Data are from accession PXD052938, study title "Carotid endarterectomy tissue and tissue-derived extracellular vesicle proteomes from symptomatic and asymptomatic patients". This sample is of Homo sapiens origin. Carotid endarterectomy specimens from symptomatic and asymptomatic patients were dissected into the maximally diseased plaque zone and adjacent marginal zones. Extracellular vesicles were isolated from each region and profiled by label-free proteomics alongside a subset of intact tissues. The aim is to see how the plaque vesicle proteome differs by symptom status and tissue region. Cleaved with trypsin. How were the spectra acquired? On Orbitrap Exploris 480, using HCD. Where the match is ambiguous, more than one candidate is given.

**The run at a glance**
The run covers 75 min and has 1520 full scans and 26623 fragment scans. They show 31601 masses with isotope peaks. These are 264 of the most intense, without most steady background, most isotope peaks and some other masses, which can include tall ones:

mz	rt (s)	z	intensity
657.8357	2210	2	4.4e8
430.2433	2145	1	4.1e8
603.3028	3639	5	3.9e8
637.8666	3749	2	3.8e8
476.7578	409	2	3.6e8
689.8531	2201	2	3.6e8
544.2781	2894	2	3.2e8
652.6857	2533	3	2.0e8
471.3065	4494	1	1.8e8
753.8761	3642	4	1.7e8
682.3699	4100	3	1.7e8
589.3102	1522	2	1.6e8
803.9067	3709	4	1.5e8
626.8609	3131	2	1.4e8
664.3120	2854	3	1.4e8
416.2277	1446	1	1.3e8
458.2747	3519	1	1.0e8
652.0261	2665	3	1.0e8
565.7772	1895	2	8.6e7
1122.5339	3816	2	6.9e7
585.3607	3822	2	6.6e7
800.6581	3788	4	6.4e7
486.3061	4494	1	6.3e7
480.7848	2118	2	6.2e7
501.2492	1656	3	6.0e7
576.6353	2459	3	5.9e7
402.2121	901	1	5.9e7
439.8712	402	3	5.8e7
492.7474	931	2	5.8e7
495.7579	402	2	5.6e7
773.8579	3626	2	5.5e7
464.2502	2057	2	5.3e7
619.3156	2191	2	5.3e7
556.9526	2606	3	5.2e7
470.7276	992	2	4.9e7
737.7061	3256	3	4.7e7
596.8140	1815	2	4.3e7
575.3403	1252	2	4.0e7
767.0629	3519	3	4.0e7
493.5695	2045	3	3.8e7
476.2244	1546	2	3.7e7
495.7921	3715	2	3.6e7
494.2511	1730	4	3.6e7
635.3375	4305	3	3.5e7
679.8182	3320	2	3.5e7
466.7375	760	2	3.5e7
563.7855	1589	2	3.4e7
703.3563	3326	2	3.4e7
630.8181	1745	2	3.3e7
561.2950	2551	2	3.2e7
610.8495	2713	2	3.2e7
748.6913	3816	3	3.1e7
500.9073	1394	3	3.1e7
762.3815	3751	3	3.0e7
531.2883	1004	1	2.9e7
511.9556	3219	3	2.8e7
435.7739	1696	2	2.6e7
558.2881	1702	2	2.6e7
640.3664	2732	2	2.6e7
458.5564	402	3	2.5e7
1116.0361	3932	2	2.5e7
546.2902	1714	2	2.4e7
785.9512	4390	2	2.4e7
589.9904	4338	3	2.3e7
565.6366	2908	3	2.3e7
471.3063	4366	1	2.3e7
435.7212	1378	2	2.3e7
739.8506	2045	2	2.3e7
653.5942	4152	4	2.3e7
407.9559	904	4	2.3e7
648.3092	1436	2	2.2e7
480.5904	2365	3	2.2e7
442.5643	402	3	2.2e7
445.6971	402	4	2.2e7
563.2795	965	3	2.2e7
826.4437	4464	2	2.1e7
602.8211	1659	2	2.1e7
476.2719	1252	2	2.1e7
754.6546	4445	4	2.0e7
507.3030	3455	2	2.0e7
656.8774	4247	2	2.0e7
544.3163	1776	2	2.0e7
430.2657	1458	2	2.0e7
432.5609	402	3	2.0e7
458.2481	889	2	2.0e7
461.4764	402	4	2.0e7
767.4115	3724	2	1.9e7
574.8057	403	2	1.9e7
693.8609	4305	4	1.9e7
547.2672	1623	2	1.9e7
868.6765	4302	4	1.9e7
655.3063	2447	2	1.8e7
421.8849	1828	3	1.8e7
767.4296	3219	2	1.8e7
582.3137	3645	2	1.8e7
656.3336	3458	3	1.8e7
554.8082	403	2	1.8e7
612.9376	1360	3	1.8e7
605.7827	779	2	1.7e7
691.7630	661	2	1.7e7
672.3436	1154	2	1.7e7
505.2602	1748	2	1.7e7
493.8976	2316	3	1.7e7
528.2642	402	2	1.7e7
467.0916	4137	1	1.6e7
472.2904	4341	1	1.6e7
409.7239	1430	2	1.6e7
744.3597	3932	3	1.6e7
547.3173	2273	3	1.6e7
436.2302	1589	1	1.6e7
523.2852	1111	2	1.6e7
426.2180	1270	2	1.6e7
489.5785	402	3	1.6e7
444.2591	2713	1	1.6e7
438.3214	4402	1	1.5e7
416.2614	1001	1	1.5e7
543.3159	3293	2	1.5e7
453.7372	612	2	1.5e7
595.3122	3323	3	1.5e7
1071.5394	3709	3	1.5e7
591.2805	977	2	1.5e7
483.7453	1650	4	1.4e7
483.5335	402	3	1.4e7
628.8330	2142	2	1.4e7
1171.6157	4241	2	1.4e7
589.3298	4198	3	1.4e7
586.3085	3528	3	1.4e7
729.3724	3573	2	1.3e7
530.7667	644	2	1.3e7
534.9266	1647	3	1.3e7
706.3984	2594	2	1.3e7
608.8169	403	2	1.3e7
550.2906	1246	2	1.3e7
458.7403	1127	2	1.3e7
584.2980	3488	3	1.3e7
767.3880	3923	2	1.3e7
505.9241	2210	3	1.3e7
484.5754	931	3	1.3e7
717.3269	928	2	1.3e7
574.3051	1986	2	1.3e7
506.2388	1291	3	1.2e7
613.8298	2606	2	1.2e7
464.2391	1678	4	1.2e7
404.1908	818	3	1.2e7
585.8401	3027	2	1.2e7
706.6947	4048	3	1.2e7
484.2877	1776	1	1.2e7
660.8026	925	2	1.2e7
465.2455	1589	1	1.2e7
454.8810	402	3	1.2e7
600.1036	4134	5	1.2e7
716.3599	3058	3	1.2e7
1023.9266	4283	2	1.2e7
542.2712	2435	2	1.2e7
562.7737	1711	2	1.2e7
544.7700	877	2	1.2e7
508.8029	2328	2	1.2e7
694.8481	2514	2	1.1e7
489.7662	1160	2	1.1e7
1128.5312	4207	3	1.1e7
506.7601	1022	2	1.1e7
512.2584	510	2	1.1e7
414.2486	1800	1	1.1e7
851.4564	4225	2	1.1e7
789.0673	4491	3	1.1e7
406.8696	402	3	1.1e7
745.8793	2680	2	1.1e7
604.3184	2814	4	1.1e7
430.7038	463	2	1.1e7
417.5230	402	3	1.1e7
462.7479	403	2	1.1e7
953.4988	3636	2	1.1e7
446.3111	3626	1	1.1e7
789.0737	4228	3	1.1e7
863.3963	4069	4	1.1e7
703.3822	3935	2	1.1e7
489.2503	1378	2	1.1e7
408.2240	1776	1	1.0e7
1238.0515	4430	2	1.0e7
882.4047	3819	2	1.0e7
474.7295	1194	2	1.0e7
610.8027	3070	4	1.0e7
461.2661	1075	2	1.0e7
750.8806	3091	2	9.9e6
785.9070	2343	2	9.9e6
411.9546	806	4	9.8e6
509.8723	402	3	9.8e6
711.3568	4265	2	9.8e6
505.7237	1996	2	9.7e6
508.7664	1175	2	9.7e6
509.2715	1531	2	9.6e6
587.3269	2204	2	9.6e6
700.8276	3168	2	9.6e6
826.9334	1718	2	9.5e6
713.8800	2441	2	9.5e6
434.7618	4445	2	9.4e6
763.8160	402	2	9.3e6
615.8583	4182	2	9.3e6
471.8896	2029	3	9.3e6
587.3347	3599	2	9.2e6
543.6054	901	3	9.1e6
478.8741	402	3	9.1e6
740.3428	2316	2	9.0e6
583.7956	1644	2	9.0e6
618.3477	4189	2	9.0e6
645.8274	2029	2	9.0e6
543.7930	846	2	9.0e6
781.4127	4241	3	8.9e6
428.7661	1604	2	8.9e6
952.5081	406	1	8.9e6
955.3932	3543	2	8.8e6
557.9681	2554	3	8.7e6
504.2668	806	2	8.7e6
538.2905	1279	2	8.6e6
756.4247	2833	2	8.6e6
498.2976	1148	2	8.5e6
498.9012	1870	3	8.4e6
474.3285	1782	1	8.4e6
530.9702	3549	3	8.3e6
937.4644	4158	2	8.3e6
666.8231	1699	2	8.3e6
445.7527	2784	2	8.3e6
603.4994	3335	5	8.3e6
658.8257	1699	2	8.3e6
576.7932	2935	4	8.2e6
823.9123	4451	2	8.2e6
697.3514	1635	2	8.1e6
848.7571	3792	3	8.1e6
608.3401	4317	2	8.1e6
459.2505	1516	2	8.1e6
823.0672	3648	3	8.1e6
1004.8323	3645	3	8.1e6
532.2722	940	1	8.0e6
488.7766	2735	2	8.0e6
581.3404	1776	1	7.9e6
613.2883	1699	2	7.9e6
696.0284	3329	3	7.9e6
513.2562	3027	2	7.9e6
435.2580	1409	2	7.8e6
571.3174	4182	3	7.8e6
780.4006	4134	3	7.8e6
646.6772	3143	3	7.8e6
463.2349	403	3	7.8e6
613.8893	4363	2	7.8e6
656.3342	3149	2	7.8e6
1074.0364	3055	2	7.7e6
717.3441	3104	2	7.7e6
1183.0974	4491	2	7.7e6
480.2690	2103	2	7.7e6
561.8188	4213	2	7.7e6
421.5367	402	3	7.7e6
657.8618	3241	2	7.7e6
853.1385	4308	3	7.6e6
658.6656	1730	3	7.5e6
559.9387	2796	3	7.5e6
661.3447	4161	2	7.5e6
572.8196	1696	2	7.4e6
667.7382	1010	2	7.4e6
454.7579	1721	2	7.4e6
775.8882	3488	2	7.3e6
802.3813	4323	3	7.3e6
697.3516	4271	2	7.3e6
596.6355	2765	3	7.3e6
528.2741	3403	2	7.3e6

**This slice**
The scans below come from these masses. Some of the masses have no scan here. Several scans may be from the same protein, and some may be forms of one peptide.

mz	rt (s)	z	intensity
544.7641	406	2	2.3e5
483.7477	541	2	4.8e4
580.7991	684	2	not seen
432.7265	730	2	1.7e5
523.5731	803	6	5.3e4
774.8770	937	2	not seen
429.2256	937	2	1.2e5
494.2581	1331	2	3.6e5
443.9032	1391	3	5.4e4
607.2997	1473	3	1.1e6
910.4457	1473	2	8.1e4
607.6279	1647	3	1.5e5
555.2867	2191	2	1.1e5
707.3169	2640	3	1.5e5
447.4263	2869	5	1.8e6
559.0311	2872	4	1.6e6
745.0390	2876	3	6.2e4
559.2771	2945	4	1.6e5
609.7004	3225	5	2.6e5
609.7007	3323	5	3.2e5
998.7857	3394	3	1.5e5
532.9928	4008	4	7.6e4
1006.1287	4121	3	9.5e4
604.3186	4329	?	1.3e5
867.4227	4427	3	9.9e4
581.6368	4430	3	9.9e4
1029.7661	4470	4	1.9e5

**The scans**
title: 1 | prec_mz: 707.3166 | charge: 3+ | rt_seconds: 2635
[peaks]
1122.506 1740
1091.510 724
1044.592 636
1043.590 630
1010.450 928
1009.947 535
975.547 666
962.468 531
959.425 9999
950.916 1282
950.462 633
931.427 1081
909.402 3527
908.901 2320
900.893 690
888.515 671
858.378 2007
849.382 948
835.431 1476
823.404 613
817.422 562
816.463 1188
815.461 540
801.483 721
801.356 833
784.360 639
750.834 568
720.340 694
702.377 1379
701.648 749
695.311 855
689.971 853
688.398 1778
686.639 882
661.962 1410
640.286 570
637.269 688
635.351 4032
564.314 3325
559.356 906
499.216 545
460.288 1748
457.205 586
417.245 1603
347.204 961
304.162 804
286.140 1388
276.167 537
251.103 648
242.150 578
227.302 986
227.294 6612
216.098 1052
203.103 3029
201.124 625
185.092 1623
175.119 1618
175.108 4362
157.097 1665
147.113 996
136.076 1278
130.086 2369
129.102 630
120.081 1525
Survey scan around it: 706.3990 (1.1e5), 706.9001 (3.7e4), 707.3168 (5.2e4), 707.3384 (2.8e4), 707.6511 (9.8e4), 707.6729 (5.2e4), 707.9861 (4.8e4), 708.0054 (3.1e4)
Peaks accounted for: 120.081 = imm. F, 175.108 = a2, 175.119 = y1, 185.092 = b2-H2O, 203.103 = b2, 216.098 = internal TN, 286.140 = b3-H2O, 304.162 = y2, 417.245 = y3, 564.314 = y4, 635.351 = y5, 637.269 = y11^2+, 701.648 = prec-NH3^3+, 750.834 = y13^2+, 801.356 = y14^2+, 817.422 = y7-H2O, 835.431 = y7, 858.378 = y15^2+, 908.901 = y16^2+, 909.402 = y16^2+ M+1, 950.462 = y8, 950.916 = y17-NH3^2+, 959.425 = y17^2+, 1009.947 = y18^2+, 1010.450 = y18^2+ M+1, 1122.506 = y10
Likeliest peptide: TTTTNTQVEGDDEAAFLER with a sodium ion in place of a proton (+21.982 Da); the site is not settled
Estimated confidence: fairly confident, 90%
Protein: Caldesmon (CALD1, Q05682)

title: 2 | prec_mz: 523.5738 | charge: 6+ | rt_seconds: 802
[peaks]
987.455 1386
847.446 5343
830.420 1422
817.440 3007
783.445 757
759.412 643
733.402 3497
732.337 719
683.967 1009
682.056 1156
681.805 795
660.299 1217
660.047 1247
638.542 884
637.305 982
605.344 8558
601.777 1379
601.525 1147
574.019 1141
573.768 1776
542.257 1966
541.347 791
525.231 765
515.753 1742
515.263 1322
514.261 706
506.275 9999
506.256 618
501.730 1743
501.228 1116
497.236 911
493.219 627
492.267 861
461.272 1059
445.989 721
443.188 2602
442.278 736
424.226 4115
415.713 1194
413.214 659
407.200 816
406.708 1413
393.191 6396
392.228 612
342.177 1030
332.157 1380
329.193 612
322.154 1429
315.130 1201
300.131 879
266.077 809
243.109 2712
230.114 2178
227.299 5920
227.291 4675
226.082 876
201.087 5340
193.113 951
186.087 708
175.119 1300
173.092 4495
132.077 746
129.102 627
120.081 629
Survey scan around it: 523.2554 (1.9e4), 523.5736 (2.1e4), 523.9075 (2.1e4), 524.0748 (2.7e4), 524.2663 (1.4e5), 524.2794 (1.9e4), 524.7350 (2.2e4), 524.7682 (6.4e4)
Peaks accounted for: 129.102 = y1-H2O, 300.131 = b3, 332.157 = y8^3+, 413.214 = b4, 637.305 = y5, 732.337 = y18^3+
Likeliest peptide: NGQISSEEPKQEEEREQGSDEISHHEK
Estimated confidence: tentative, 60%
Protein: Caldesmon (CALD1, Q05682), if the peptide is right

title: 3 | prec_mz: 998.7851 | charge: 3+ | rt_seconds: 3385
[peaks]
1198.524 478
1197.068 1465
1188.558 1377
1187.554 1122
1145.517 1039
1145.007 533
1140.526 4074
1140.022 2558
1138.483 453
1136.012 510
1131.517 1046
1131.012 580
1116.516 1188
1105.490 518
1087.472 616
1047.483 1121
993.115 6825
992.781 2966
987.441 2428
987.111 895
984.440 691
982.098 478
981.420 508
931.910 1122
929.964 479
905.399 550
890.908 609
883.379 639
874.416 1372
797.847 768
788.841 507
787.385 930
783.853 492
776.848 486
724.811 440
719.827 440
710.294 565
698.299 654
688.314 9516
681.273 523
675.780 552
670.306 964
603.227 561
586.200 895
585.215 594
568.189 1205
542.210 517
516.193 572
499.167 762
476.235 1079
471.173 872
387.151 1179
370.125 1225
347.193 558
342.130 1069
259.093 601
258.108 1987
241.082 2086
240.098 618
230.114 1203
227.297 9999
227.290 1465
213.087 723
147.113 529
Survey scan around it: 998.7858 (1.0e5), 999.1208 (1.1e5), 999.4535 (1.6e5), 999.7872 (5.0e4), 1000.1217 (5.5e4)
Peaks accounted for: 147.113 = y1, 213.087 = internal PD, 230.114 = a2, 240.098 = b2-H2O, 241.082 = b2-NH3, 258.108 = b2, 259.093 = internal EE, 342.130 = internal PDE, 347.193 = y3, 370.125 = b3-NH3, 387.151 = b3, 471.173 = internal PDEE, 476.235 = y4, 499.167 = b4-NH3, 516.193 = b4, 542.210 = internal PDEEA, 585.215 = b5-H2O, 586.200 = b5-NH3, 603.227 = b5, 670.306 = y6-H2O, 688.314 = y6, 698.299 = b6-H2O, 787.385 = y7, 874.416 = y8, 883.379 = b8-H2O, 992.781 = prec-H2O^3+, 993.115 = prec-NH3^3+, 1047.483 = y19^2+, 1116.516 = y10, 1131.012 = y21-H2O^2+, 1131.517 = y21-NH3^2+, 1140.022 = y21^2+, 1140.526 = y21^2+ M+1, 1187.554 = y11, 1188.558 = y11 M+1
Likeliest peptide: QEEESLGQVTDQVEVNAQNSVPDEEAK with a sodium ion in place of a proton (+21.982 Da) (unlocalised)
Estimated confidence: fairly confident, 90%
Protein: Caldesmon (CALD1, Q05682)

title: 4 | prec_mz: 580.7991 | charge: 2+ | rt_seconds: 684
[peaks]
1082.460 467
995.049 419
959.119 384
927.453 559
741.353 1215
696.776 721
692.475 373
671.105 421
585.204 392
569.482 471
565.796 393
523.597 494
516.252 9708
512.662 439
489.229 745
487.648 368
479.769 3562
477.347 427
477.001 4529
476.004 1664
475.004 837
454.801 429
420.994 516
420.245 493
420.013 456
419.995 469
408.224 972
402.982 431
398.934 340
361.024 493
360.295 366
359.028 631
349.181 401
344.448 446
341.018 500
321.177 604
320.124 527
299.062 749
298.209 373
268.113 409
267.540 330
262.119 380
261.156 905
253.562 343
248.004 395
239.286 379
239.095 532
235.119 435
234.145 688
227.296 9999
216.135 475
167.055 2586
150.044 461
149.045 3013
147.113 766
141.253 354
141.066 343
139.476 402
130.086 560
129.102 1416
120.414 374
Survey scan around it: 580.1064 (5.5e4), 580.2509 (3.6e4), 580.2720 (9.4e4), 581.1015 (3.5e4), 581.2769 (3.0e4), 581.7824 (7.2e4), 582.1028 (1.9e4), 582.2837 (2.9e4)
Peaks accounted for: 129.102 = y1-H2O, 130.086 = y1-NH3, 147.113 = y1, 216.135 = y2-H2O, 234.145 = y2, 321.177 = y3, 420.245 = y4, 479.769 = y9^2+, 741.353 = b7, 927.453 = b9
Likeliest peptide: SDLRPGDVSSK
Estimated confidence: fairly confident, 90%
Protein: Caldesmon (CALD1, Q05682)

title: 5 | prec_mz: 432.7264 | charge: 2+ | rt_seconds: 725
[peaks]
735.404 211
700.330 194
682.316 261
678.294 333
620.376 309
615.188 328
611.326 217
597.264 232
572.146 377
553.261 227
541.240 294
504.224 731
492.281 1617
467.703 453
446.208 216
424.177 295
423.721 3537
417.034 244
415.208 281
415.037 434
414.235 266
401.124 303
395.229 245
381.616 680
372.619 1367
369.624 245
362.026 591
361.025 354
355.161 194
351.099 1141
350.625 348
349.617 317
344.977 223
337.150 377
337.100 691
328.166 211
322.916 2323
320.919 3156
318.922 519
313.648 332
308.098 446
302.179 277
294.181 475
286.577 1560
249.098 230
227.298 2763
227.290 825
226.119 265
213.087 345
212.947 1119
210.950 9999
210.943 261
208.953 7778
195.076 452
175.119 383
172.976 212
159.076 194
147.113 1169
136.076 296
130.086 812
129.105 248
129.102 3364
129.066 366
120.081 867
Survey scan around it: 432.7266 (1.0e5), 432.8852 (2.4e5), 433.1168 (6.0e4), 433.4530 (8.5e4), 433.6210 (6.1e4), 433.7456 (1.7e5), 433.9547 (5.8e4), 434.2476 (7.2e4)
Peaks accounted for: 120.081 = imm. F, 129.102 = y1-H2O, 130.086 = y1-NH3, 147.113 = y1, 294.181 = y2, 302.179 = y5-NH3^2+, 355.161 = b3-H2O, 395.229 = y3, 423.721 = prec-H2O^2+, 492.281 = y4, 553.261 = b5-H2O, 620.376 = y5, 700.330 = b6-H2O, 735.404 = y6
Likeliest peptide: EDKPTFK
Estimated confidence: fairly confident, 95%
Protein: Caldesmon (CALD1, Q05682)

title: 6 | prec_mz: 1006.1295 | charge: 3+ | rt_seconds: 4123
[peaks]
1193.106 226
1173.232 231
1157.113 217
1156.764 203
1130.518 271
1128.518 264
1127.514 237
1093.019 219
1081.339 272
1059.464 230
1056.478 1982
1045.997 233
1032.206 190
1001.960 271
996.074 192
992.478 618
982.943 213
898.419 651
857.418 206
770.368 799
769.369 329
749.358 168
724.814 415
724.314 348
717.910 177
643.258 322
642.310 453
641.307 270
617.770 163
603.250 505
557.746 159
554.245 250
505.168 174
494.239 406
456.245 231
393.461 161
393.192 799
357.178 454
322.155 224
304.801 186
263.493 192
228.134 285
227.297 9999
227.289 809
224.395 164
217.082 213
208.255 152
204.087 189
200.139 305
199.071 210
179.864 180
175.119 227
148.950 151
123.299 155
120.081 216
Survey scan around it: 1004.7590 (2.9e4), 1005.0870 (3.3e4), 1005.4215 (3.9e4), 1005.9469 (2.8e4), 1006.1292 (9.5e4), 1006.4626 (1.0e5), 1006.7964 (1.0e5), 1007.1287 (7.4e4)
Peaks accounted for: 120.081 = imm. F, 175.119 = y1, 200.139 = a2, 228.134 = b2, 322.155 = y2, 357.178 = b3, 393.192 = y3, 456.245 = b4, 494.239 = y4, 554.245 = b5-NH3, 641.307 = y5, 642.310 = b6, 769.369 = y6, 770.368 = b7, 898.419 = b8, 992.478 = y9-CH4SO, 1056.478 = y9, 1127.514 = y10, 1128.518 = y10 M+1
Likeliest peptide: QVEVDAQQC(cam)M(ox)LEILDTAGTEQFTAM(ox)R
Estimated confidence: confident, 99%
Protein: Ras-related protein Rap-1b (RAP1B, P61224) (or a close relative)

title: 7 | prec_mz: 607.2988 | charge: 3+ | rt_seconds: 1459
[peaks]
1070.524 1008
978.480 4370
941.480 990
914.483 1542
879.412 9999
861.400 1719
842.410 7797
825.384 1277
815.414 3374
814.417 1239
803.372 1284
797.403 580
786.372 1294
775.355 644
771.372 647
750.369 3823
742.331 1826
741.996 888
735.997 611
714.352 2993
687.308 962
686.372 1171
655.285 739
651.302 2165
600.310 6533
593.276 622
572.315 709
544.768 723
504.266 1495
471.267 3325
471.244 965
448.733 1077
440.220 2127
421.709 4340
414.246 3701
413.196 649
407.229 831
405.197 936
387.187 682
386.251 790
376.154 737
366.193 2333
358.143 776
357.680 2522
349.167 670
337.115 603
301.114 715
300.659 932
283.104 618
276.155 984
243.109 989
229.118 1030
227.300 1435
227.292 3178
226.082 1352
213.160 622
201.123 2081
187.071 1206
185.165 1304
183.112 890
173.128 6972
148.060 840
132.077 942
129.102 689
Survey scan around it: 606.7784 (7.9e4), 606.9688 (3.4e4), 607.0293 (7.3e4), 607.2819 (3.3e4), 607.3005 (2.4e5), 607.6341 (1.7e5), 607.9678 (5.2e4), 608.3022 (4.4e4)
Peaks accounted for: 129.102 = y1-H2O, 173.128 = internal SI-CO, 183.112 = internal SI-H2O, 187.071 = internal GE, 201.123 = internal SI, 229.118 = internal VE, 243.109 = internal NQ, 276.155 = y2, 283.104 = internal GEN-H2O, 300.659 = b6^2+, 301.114 = internal GEN, 349.167 = b7-NH3^2+, 357.680 = b7^2+, 358.143 = internal EVM(ox)-H2O, 376.154 = internal EVM(ox), 386.251 = a4, 387.187 = y3-H2O, 405.197 = y3, 413.196 = b8-NH3^2+, 414.246 = b4, 421.709 = b8^2+, 471.244 = b9^2+, 471.267 = b5, 504.266 = y4, 544.768 = y9-H2O^2+, 572.315 = a6, 600.310 = b6, 651.302 = y5, 686.372 = y6-CH4SO, 714.352 = b7, 750.369 = y6, 814.417 = a8, 815.414 = y7-CH4SO, 825.384 = b8-NH3, 842.410 = b8, 861.400 = y7-H2O, 879.412 = y7, 914.483 = y8-CH4SO, 941.480 = b9, 978.480 = y8, 1070.524 = b10
Likeliest peptide: RGSIGENQVEVM(ox)VEEK
Estimated confidence: confident, 99%
Protein: Caldesmon (CALD1, Q05682)

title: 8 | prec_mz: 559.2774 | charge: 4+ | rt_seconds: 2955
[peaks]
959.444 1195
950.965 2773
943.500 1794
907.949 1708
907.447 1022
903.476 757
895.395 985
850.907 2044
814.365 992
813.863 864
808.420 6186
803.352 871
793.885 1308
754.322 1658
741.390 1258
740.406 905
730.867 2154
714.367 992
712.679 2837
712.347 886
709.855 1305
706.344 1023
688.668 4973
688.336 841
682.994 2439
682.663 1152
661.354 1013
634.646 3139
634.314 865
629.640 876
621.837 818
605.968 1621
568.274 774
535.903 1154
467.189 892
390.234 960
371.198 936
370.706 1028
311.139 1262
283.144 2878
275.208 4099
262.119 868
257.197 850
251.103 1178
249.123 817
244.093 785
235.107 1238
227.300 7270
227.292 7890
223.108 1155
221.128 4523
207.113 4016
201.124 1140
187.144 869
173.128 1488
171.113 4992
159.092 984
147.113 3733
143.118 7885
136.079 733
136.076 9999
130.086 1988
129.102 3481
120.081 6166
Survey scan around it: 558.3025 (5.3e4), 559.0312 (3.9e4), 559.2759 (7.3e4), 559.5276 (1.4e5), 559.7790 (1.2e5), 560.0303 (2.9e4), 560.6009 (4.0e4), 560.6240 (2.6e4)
Peaks accounted for: 120.081 = imm. F, 129.102 = y1-H2O, 130.086 = y1-NH3, 136.076 = imm. Y, 143.118 = a2, 147.113 = y1, 171.113 = b2, 173.128 = internal SL-CO, 201.124 = internal SL, 207.113 = internal AY-CO, 223.108 = internal YS-CO, 235.107 = internal AY, 251.103 = internal YS, 257.197 = y2-H2O, 275.208 = y2, 371.198 = y6^2+, 390.234 = y3, 467.189 = internal HDVN(deam), 634.314 = y16^3+, 688.336 = b7-NH3, 688.668 = y17^3+, 712.347 = y18^3+, 741.390 = y6, 793.885 = y13^2+, 850.907 = y14^2+, 907.447 = y15^2+, 907.949 = y15^2+ M+1, 950.965 = y16^2+
Likeliest peptide: VAYSLNGHEFDFIHDVN(deam)KK
Estimated confidence: confident, 98%
Protein: Lactadherin (MFGE8, Q08431)

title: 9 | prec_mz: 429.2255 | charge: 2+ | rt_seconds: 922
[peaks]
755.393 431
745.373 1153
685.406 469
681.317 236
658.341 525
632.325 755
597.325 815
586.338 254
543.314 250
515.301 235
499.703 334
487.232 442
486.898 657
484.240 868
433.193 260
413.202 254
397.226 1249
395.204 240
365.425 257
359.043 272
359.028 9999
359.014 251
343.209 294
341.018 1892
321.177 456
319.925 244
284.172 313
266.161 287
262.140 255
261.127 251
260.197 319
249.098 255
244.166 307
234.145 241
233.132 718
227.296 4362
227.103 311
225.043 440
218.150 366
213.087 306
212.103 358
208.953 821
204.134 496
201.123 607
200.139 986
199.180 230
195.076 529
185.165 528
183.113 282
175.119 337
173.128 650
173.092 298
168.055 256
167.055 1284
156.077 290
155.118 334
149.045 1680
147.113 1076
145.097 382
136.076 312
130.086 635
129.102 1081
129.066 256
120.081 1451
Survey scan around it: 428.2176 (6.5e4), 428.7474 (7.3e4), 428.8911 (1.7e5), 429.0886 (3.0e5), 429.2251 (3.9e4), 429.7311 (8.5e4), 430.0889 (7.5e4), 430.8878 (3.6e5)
Peaks accounted for: 129.102 = y1-H2O, 130.086 = y1-NH3, 136.076 = imm. Y, 147.113 = y1, 233.132 = a2, 234.145 = y2, 261.127 = b2, 321.177 = y3, 397.226 = prec-CH4SO^2+, 484.240 = y4, 597.325 = y5
Likeliest peptide: M(ox)LIYSSK
Estimated confidence: leaning, 80%
Alternatives: M(ox)LLYSSK (doubtful, 5%)
Protein: Golgi reassembly-stacking protein 2 (GORASP2, Q9H8Y8) (or a close relative)

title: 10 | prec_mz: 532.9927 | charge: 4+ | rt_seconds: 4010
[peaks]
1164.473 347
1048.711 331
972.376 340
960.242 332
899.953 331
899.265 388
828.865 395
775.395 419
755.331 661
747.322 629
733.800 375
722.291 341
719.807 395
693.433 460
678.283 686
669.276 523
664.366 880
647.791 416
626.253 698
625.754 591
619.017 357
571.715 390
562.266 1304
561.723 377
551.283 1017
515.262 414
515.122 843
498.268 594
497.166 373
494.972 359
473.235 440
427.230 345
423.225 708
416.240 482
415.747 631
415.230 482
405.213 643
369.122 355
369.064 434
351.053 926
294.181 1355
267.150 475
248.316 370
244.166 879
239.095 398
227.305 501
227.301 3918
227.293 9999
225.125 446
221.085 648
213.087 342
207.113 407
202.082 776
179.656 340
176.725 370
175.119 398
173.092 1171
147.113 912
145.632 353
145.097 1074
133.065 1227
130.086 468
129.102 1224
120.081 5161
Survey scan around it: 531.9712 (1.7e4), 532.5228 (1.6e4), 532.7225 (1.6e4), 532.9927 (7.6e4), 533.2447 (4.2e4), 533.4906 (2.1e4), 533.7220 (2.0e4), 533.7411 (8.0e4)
Peaks accounted for: 120.081 = imm. F, 129.102 = y1-H2O, 130.086 = y1-NH3, 145.097 = a2, 147.113 = y1, 173.092 = b2, 294.181 = y2, 405.213 = y3-H2O, 423.225 = y3, 473.235 = b5, 551.283 = y4, 664.366 = y5, 719.807 = y11^2+, 755.331 = y12^2+, 775.395 = y6-NH3, 828.865 = y13^2+
Likeliest peptide: ATSNVFAMFDQSQIQEFK, carrying a potassium ion in place of a proton (+37.956 Da) at an undetermined site
Estimated confidence: fairly confident, 90%
Protein: Myosin regulatory light polypeptide 9 (MYL9, P24844) (or a close relative)

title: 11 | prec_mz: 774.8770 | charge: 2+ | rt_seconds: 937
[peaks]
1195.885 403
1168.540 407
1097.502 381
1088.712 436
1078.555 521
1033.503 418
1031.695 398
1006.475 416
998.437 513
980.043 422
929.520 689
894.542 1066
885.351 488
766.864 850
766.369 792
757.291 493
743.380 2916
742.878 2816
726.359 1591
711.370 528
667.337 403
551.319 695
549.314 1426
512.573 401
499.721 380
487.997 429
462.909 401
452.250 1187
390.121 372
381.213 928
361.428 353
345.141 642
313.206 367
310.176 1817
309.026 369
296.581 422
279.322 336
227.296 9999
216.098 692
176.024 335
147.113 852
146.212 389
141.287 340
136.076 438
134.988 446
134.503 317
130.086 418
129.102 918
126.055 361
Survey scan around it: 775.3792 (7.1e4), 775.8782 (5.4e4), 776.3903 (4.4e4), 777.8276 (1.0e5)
Peaks accounted for: 129.102 = y1-H2O, 130.086 = y1-NH3, 136.076 = imm. Y, 147.113 = y1, 216.098 = b2, 310.176 = y2, 345.141 = b3, 381.213 = y3, 452.250 = y4, 499.721 = b8^2+, 551.319 = y5, 667.337 = y11^2+, 742.878 = prec-CH4SO^2+, 743.380 = prec-CH4SO^2+ M+1, 757.291 = b6, 766.369 = prec-NH3^2+, 766.864 = prec-NH3^2+ M+1, 885.351 = b7, 929.520 = y8, 998.437 = b8, 1033.503 = b9-CH4SO, 1097.502 = b9, 1168.540 = b10
Likeliest peptide: TNEQM(ox)HQLVAAYK
Estimated confidence: confident, 99%
Protein: Annexin A6 (ANXA6, P08133)

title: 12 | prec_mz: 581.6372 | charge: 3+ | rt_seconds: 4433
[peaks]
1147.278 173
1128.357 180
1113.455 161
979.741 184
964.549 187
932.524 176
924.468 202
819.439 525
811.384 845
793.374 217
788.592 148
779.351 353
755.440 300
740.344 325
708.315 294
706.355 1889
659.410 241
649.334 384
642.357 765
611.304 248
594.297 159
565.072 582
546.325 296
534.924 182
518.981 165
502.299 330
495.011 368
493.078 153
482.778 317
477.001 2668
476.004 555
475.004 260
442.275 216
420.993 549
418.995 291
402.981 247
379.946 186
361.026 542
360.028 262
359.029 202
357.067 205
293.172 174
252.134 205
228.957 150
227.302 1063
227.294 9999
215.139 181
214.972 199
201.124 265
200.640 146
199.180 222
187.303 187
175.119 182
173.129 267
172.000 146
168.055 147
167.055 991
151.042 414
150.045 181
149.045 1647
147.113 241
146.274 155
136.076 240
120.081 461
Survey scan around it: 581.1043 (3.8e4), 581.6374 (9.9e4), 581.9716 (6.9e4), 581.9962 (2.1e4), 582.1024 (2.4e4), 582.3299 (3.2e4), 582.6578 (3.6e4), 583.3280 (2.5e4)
Peaks accounted for: 175.119 = y1, 502.299 = y4, 611.304 = b6, 642.357 = y6-CH4SO, 649.334 = y5, 706.355 = y6, 740.344 = b7, 755.440 = y7-CH4SO, 793.374 = b8-H2O, 811.384 = b8, 819.439 = y7, 924.468 = b9, 932.524 = y8
Likeliest peptide: EPAAEIEALLGM(ox)DLVR
Estimated confidence: confident, 99%
Protein: Secernin-1 (SCRN1, Q12765)

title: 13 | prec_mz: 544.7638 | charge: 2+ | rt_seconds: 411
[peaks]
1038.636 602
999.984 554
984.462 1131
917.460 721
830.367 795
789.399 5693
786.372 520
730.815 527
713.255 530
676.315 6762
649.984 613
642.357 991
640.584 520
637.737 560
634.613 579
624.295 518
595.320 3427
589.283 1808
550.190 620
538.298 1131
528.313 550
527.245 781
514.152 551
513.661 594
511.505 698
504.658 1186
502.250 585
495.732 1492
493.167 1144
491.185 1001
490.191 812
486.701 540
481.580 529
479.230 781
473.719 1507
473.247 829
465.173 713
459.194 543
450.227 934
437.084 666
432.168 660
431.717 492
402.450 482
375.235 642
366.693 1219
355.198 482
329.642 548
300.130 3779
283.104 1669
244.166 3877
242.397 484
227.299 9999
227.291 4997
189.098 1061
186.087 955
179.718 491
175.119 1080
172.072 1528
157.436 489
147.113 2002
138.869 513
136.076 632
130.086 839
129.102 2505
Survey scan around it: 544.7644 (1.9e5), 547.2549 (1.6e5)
Peaks accounted for: 129.102 = y1-H2O, 130.086 = y1-NH3, 147.113 = y1, 172.072 = b2, 244.166 = y2, 283.104 = b3-NH3, 300.130 = b3, 355.198 = y3-H2O, 450.227 = y8-H2O^2+, 479.230 = y9-NH3^2+, 502.250 = y4, 589.283 = y5, 676.315 = y6, 789.399 = y7, 917.460 = y8
Likeliest peptide: NGQISSEEPK
Estimated confidence: confident, 99%
Protein: Caldesmon (CALD1, Q05682)

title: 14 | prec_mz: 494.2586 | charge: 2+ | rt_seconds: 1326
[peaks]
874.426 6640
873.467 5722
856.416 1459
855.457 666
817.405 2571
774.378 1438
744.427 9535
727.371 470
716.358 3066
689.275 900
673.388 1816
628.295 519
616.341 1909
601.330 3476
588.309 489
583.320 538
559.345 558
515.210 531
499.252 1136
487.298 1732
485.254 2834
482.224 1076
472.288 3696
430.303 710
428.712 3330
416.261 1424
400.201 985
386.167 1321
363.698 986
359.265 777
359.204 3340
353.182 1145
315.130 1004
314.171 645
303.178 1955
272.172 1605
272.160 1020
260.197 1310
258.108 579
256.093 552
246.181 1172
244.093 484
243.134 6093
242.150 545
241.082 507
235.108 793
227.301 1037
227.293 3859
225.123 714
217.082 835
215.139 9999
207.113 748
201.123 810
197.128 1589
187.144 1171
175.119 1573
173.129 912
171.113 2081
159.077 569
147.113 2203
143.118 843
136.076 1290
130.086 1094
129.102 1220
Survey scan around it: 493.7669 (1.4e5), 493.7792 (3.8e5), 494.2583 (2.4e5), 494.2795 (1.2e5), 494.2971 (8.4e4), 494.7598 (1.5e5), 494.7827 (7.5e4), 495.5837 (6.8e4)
Peaks accounted for: 143.118 = a2, 171.113 = b2, 175.119 = y1, 272.160 = b3, 272.172 = y2, 359.204 = y3, 400.201 = y7-H2O^2+, 428.712 = y8-H2O^2+, 472.288 = y4, 485.254 = prec-H2O^2+, 583.320 = y5-H2O, 601.330 = y5, 817.405 = y7, 856.416 = y8-H2O, 874.426 = y8
Likeliest peptide: LGTDEISPR
Estimated confidence: confident, 99%
Protein: Unconventional myosin-Ic (MYO1C, O00159)
Probably co-isolated: IEANEALVK, charge 2, m/z 493.78; its peaks: 147.113 = y1, 243.134 = b2, 246.181 = y2, 314.171 = b3, 359.265 = y3, 430.303 = y4, 559.345 = y5, 628.295 = b6, 673.388 = y6, 744.427 = y7, 873.467 = y8

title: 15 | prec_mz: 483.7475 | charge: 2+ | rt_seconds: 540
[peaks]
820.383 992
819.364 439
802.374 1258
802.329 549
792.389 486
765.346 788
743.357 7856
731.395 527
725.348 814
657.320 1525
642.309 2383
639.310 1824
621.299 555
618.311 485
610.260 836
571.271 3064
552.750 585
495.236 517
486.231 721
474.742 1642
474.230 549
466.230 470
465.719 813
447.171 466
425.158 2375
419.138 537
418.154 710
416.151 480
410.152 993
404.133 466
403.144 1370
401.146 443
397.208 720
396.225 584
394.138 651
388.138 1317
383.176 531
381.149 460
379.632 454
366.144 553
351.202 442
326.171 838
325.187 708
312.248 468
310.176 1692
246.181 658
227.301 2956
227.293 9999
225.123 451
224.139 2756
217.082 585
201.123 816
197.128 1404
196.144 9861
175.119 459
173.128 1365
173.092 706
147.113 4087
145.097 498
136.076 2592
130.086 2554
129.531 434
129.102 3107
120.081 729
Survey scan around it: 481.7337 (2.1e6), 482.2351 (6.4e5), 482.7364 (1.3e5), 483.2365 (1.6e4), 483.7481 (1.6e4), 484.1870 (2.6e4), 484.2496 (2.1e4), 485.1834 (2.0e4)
Peaks accounted for: 129.102 = y1-H2O, 130.086 = y1-NH3, 136.076 = imm. Y, 147.113 = y1, 224.139 = b2-H2O, 225.123 = b2-NH3, 310.176 = y2, 325.187 = b3, 396.225 = b4, 397.208 = y3, 466.230 = b5-NH3, 474.742 = prec-H2O^2+, 571.271 = y5, 639.310 = b7-H2O, 642.309 = y6, 657.320 = b7, 725.348 = y7, 792.389 = a8, 802.374 = b8-H2O, 820.383 = b8
Likeliest peptide: QIT(-h2o)ASSSYK
Estimated confidence: tentative, 55%
Protein: Lactadherin (MFGE8, Q08431), if the peptide is right

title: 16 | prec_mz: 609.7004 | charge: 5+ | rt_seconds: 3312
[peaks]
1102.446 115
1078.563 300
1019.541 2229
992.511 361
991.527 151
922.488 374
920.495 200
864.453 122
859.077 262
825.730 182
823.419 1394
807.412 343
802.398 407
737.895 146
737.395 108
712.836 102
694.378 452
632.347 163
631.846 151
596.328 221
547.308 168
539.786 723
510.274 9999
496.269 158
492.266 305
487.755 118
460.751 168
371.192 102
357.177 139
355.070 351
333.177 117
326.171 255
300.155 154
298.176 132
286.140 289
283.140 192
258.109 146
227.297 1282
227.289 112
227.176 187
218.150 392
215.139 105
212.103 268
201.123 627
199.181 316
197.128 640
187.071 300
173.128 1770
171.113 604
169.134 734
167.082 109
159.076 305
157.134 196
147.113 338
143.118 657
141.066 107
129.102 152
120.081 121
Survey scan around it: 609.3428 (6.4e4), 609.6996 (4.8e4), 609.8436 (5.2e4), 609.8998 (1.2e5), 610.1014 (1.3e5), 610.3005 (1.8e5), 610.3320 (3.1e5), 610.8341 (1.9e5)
Peaks accounted for: 120.081 = imm. F, 129.102 = y1-H2O, 147.113 = y1, 173.128 = a2, 201.123 = b2, 807.412 = b8, 920.495 = b9, 1078.563 = b11
Likeliest peptide: TVSLPPPDLGTGTDGPAGSDTSPFRSGTPMK isolated at M+1
Estimated confidence: tentative, 55%
Protein: tRNA (adenine(58)-N(1))-methyltransferase catalytic subunit TRMT61A (TRMT61A, Q96FX7), if the peptide is right

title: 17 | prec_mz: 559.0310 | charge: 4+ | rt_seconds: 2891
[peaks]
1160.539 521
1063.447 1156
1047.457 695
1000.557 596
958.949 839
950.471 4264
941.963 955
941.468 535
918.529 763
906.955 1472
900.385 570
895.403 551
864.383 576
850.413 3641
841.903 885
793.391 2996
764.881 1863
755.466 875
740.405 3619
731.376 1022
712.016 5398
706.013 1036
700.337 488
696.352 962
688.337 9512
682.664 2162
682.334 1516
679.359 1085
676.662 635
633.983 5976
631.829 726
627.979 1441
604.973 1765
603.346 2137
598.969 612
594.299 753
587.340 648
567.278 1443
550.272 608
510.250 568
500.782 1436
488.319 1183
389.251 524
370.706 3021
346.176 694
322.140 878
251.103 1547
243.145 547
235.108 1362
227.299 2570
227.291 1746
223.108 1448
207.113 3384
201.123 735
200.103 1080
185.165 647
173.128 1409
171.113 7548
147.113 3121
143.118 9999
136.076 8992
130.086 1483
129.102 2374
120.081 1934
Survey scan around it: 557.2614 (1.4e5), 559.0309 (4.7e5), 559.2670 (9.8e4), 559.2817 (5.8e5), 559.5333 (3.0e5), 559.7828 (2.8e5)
Relative to scan 8, this peptide measures about 0.99 Da lighter. Shared peaks include scan 8's b2 and y1. Moved by the same mass, divided by the ion's charge: scan 8's y3 to 389.251, y6 to 740.405, y6^2+ to 370.706, y13^2+ to 793.391, y14^2+ to 850.413.
Peaks accounted for: 120.081 = imm. F, 129.102 = y1-H2O, 130.086 = y1-NH3, 136.076 = imm. Y, 143.118 = a2, 147.113 = y1, 171.113 = b2, 173.128 = internal SL-CO, 201.123 = internal SL, 207.113 = internal AY-CO, 223.108 = internal YS-CO, 235.108 = internal AY, 243.145 = internal NK, 251.103 = internal YS, 322.140 = internal AYS, 370.706 = y6^2+, 389.251 = y3, 488.319 = y4, 500.782 = y8^2+, 567.278 = y14^3+, 603.346 = y5, 604.973 = y15^3+, 631.829 = y10^2+, 633.983 = y16^3+, 688.337 = y17^3+, 696.352 = y11^2+, 712.016 = y18^3+, 740.405 = y6, 764.881 = y12^2+, 793.391 = y13^2+, 841.903 = y14-NH3^2+, 850.413 = y14^2+, 906.955 = y15^2+, 941.468 = y16-H2O^2+, 941.963 = y16-NH3^2+, 950.471 = y16^2+, 1000.557 = y8
Likeliest peptide: VAYSLNGHEFDFIHDVNKK
Estimated confidence: confident, 99%
Protein: Lactadherin (MFGE8, Q08431)

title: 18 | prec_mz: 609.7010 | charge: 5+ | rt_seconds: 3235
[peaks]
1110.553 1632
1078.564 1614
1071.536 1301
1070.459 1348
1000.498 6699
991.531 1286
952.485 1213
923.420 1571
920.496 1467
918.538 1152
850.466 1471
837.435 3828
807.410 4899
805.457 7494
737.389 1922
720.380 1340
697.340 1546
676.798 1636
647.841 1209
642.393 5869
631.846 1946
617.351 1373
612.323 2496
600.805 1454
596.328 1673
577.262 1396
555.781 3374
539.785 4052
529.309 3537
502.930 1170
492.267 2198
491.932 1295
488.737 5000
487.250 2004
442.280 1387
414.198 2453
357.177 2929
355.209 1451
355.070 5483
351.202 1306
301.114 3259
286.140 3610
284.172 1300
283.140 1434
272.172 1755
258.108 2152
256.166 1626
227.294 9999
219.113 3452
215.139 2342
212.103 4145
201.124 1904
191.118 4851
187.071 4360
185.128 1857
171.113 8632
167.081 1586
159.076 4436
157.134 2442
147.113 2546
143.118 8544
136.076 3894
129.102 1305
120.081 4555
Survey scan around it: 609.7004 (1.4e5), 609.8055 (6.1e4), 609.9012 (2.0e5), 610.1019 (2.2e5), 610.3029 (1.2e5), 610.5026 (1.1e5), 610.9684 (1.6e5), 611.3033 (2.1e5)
Peaks accounted for: none made
Likeliest peptide: no reliable match

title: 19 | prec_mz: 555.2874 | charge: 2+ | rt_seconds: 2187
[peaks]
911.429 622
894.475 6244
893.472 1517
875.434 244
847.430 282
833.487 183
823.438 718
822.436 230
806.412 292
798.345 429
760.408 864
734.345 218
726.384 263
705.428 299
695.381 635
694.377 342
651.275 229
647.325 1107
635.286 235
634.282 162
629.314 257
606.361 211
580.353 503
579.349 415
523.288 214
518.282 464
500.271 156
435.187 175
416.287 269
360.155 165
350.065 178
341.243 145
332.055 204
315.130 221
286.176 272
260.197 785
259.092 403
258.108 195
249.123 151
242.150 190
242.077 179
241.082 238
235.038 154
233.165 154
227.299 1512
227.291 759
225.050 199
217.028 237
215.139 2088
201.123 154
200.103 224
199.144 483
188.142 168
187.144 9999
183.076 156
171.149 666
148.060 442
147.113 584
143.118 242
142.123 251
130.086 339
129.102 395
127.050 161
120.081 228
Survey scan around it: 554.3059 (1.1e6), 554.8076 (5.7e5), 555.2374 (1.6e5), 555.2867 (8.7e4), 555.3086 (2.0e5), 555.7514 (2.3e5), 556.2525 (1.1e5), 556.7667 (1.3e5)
Peaks accounted for: 120.081 = imm. F, 171.149 = a2, 199.144 = b2, 523.288 = prec-CH4SO^2+, 651.275 = y5, 734.345 = y6-CH4SO, 798.345 = y6, 847.430 = y7-CH4SO, 911.429 = y7
Likeliest peptide: VVLFEM(ox)EAR
Estimated confidence: fairly confident, 90%
Protein: Copine-3 (CPNE3, O75131)
Probably co-isolated: TIAQDYGVLK, charge 2, m/z 554.31; its peaks: 147.113 = y1, 215.139 = b2, 260.197 = y2, 286.176 = b3, 416.287 = y4, 579.349 = y5, 694.377 = y6, 822.436 = y7, 893.472 = y8

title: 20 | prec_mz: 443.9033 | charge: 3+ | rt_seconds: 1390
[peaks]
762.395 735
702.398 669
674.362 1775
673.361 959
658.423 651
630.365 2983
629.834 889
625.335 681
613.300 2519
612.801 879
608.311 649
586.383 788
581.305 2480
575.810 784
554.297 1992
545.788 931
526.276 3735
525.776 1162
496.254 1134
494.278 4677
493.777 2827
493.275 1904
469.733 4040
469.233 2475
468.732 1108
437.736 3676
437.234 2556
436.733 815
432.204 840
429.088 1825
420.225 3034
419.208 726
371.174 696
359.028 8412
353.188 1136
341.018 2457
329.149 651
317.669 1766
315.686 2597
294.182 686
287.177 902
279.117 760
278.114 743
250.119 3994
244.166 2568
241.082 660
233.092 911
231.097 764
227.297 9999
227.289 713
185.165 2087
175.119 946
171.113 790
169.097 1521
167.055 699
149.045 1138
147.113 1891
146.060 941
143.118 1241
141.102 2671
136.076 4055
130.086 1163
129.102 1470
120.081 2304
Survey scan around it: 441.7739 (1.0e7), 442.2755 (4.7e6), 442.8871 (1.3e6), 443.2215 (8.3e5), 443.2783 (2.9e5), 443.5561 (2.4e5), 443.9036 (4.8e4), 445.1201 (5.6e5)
Peaks accounted for: 120.081 = imm. F, 129.102 = y1-H2O, 130.086 = y1-NH3, 136.076 = imm. Y, 141.102 = a2, 147.113 = y1, 169.097 = b2, 294.182 = y2, 353.188 = b7^2+, 420.225 = y11^3+, 437.234 = b9^2+, 496.254 = y8^2+, 545.788 = y9^2+, 554.297 = y4, 581.305 = y10^2+, 608.311 = y5-NH3, 625.335 = y5, 629.834 = y11^2+, 762.395 = y6
Likeliest peptide: APAVTQHAPYFK
Estimated confidence: confident, 99%
Protein: Thioredoxin-dependent peroxide reductase, mitochondrial (PRDX3, P30048)

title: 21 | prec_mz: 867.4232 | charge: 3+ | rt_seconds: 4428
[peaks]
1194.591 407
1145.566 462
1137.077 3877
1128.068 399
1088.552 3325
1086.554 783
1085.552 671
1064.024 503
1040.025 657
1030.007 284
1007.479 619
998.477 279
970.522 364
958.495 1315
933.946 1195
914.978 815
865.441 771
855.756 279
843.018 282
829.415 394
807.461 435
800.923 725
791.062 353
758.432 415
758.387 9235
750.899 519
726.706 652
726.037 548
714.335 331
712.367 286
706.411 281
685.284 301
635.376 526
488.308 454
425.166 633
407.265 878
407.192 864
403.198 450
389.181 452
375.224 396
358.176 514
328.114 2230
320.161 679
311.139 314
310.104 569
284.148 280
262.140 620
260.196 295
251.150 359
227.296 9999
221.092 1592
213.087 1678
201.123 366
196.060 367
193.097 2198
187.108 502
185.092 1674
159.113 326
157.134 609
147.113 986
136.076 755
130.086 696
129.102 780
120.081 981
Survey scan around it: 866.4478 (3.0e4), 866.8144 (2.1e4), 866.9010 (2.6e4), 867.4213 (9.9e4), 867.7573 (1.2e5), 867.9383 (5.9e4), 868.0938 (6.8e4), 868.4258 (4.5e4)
Peaks accounted for: 120.081 = imm. F, 129.102 = y1-H2O, 130.086 = y1-NH3, 136.076 = imm. Y, 147.113 = y1, 185.092 = a2, 213.087 = b2, 260.196 = y2, 310.104 = b3-H2O, 328.114 = b3, 358.176 = internal PPY, 407.192 = internal PDPP, 407.265 = y3, 425.166 = b4, 635.376 = y5, 685.284 = b6, 758.387 = y19^3+, 800.923 = y13^2+, 865.441 = y14^2+, 914.978 = y15^2+, 958.495 = y16^2+, 1040.025 = y17^2+, 1088.552 = y18^2+, 1128.068 = y19-H2O^2+, 1137.077 = y19^2+, 1194.591 = y20^2+
Likeliest peptide: DPDPPYSVETPYGYRLDLDFLK
Estimated confidence: confident, 99%
Protein: KN motif and ankyrin repeat domain-containing protein 2 (KANK2, Q63ZY3)

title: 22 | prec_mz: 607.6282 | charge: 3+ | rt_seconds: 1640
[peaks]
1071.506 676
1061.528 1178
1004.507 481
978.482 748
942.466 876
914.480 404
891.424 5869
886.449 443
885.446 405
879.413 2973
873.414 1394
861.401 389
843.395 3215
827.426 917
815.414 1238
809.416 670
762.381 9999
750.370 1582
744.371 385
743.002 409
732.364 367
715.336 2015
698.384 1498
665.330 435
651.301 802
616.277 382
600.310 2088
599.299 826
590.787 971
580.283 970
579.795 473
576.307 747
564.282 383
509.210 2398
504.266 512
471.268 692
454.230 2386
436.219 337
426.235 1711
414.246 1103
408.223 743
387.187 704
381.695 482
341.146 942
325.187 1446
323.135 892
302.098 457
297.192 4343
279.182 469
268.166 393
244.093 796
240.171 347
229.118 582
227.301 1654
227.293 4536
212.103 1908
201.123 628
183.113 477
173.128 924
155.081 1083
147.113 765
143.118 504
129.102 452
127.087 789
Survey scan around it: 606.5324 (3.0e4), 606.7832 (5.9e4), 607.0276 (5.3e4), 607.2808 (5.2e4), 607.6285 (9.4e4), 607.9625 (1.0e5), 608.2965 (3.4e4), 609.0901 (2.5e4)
Compared with scan 7, the neutral mass is about 0.99 Da heavier. The peaks in common include scan 7's b4, b5, b6, y4, y5, y6, y7 and y8. Shifted by that mass: that scan's b7 to 715.336, b8 to 843.395, b9 to 942.466, b10 to 1071.506.
Peaks accounted for: 129.102 = y1-H2O, 147.113 = y1, 302.098 = internal GEN(deam), 387.187 = y3-H2O, 414.246 = b4, 471.268 = b5, 504.266 = y4, 600.310 = b6, 651.301 = y5, 715.336 = b7, 732.364 = y6-H2O, 750.370 = y6, 815.414 = y7-CH4SO, 843.395 = b8, 861.401 = y7-H2O, 879.413 = y7, 914.480 = y8-CH4SO, 942.466 = b9, 978.482 = y8, 1071.506 = b10
Likeliest peptide: RGSIGEN(deam)QVEVM(ox)VEEK
Estimated confidence: confident, 98%
Protein: Caldesmon (CALD1, Q05682)

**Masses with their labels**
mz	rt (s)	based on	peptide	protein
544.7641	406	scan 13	NGQISSEEPK	CALD1
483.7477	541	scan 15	QIT(-h2o)ASSSYK (uncertain)	MFGE8, if the peptide is right
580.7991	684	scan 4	SDLRPGDVSSK	CALD1
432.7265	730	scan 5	EDKPTFK	CALD1
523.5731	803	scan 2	NGQISSEEPKQEEEREQGSDEISHHEK (uncertain)	CALD1, if the peptide is right
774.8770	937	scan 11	TNEQM(ox)HQLVAAYK	ANXA6
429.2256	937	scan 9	M(ox)LIYSSK (I or L uncertain)	GORASP2 (or a close relative)
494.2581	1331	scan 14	LGTDEISPR	MYO1C
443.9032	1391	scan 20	APAVTQHAPYFK	PRDX3
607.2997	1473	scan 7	RGSIGENQVEVM(ox)VEEK	CALD1
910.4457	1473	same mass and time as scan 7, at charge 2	RGSIGENQVEVM(ox)VEEK	CALD1
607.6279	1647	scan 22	RGSIGEN(deam)QVEVM(ox)VEEK	CALD1
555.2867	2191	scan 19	VVLFEM(ox)EAR	CPNE3
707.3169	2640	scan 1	TTTTNTQVEGDDEAAFLER and a sodium ion in place of a proton (+21.982 Da), position not fixed by the fragments	CALD1
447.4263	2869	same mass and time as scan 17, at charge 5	VAYSLNGHEFDFIHDVNKK	MFGE8
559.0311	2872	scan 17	VAYSLNGHEFDFIHDVNKK	MFGE8
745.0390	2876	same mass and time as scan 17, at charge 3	VAYSLNGHEFDFIHDVNKK	MFGE8
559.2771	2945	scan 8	VAYSLNGHEFDFIHDVN(deam)KK	MFGE8
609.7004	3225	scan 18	no label	-
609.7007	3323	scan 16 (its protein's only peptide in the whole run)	TVSLPPPDLGTGTDGPAGSDTSPFRSGTPMK isolated at M+1 (uncertain)	TRMT61A, if the peptide is right (rests on one peptide)
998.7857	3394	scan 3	QEEESLGQVTDQVEVNAQNSVPDEEAK and a sodium ion in place of a proton (+21.982 Da), position not fixed by the fragments	CALD1
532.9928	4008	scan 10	ATSNVFAMFDQSQIQEFK + a potassium ion in place of a proton (+37.956 Da) (site open)	MYL9 (or a close relative)
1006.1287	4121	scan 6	QVEVDAQQC(cam)M(ox)LEILDTAGTEQFTAM(ox)R	RAP1B (or a close relative)
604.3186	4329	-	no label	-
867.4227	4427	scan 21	DPDPPYSVETPYGYRLDLDFLK	KANK2
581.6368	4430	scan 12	EPAAEIEALLGM(ox)DLVR	SCRN1
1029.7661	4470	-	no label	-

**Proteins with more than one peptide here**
- Scans 1, 3, 4, 5, 7, 13 and 22: 6 peptides of Caldesmon (CALD1, Q05682). These scans cover residues 54-99, 200-215, 230-239, 453-459 and 765-775 of its 793 residues. Scan 2 may belong here too.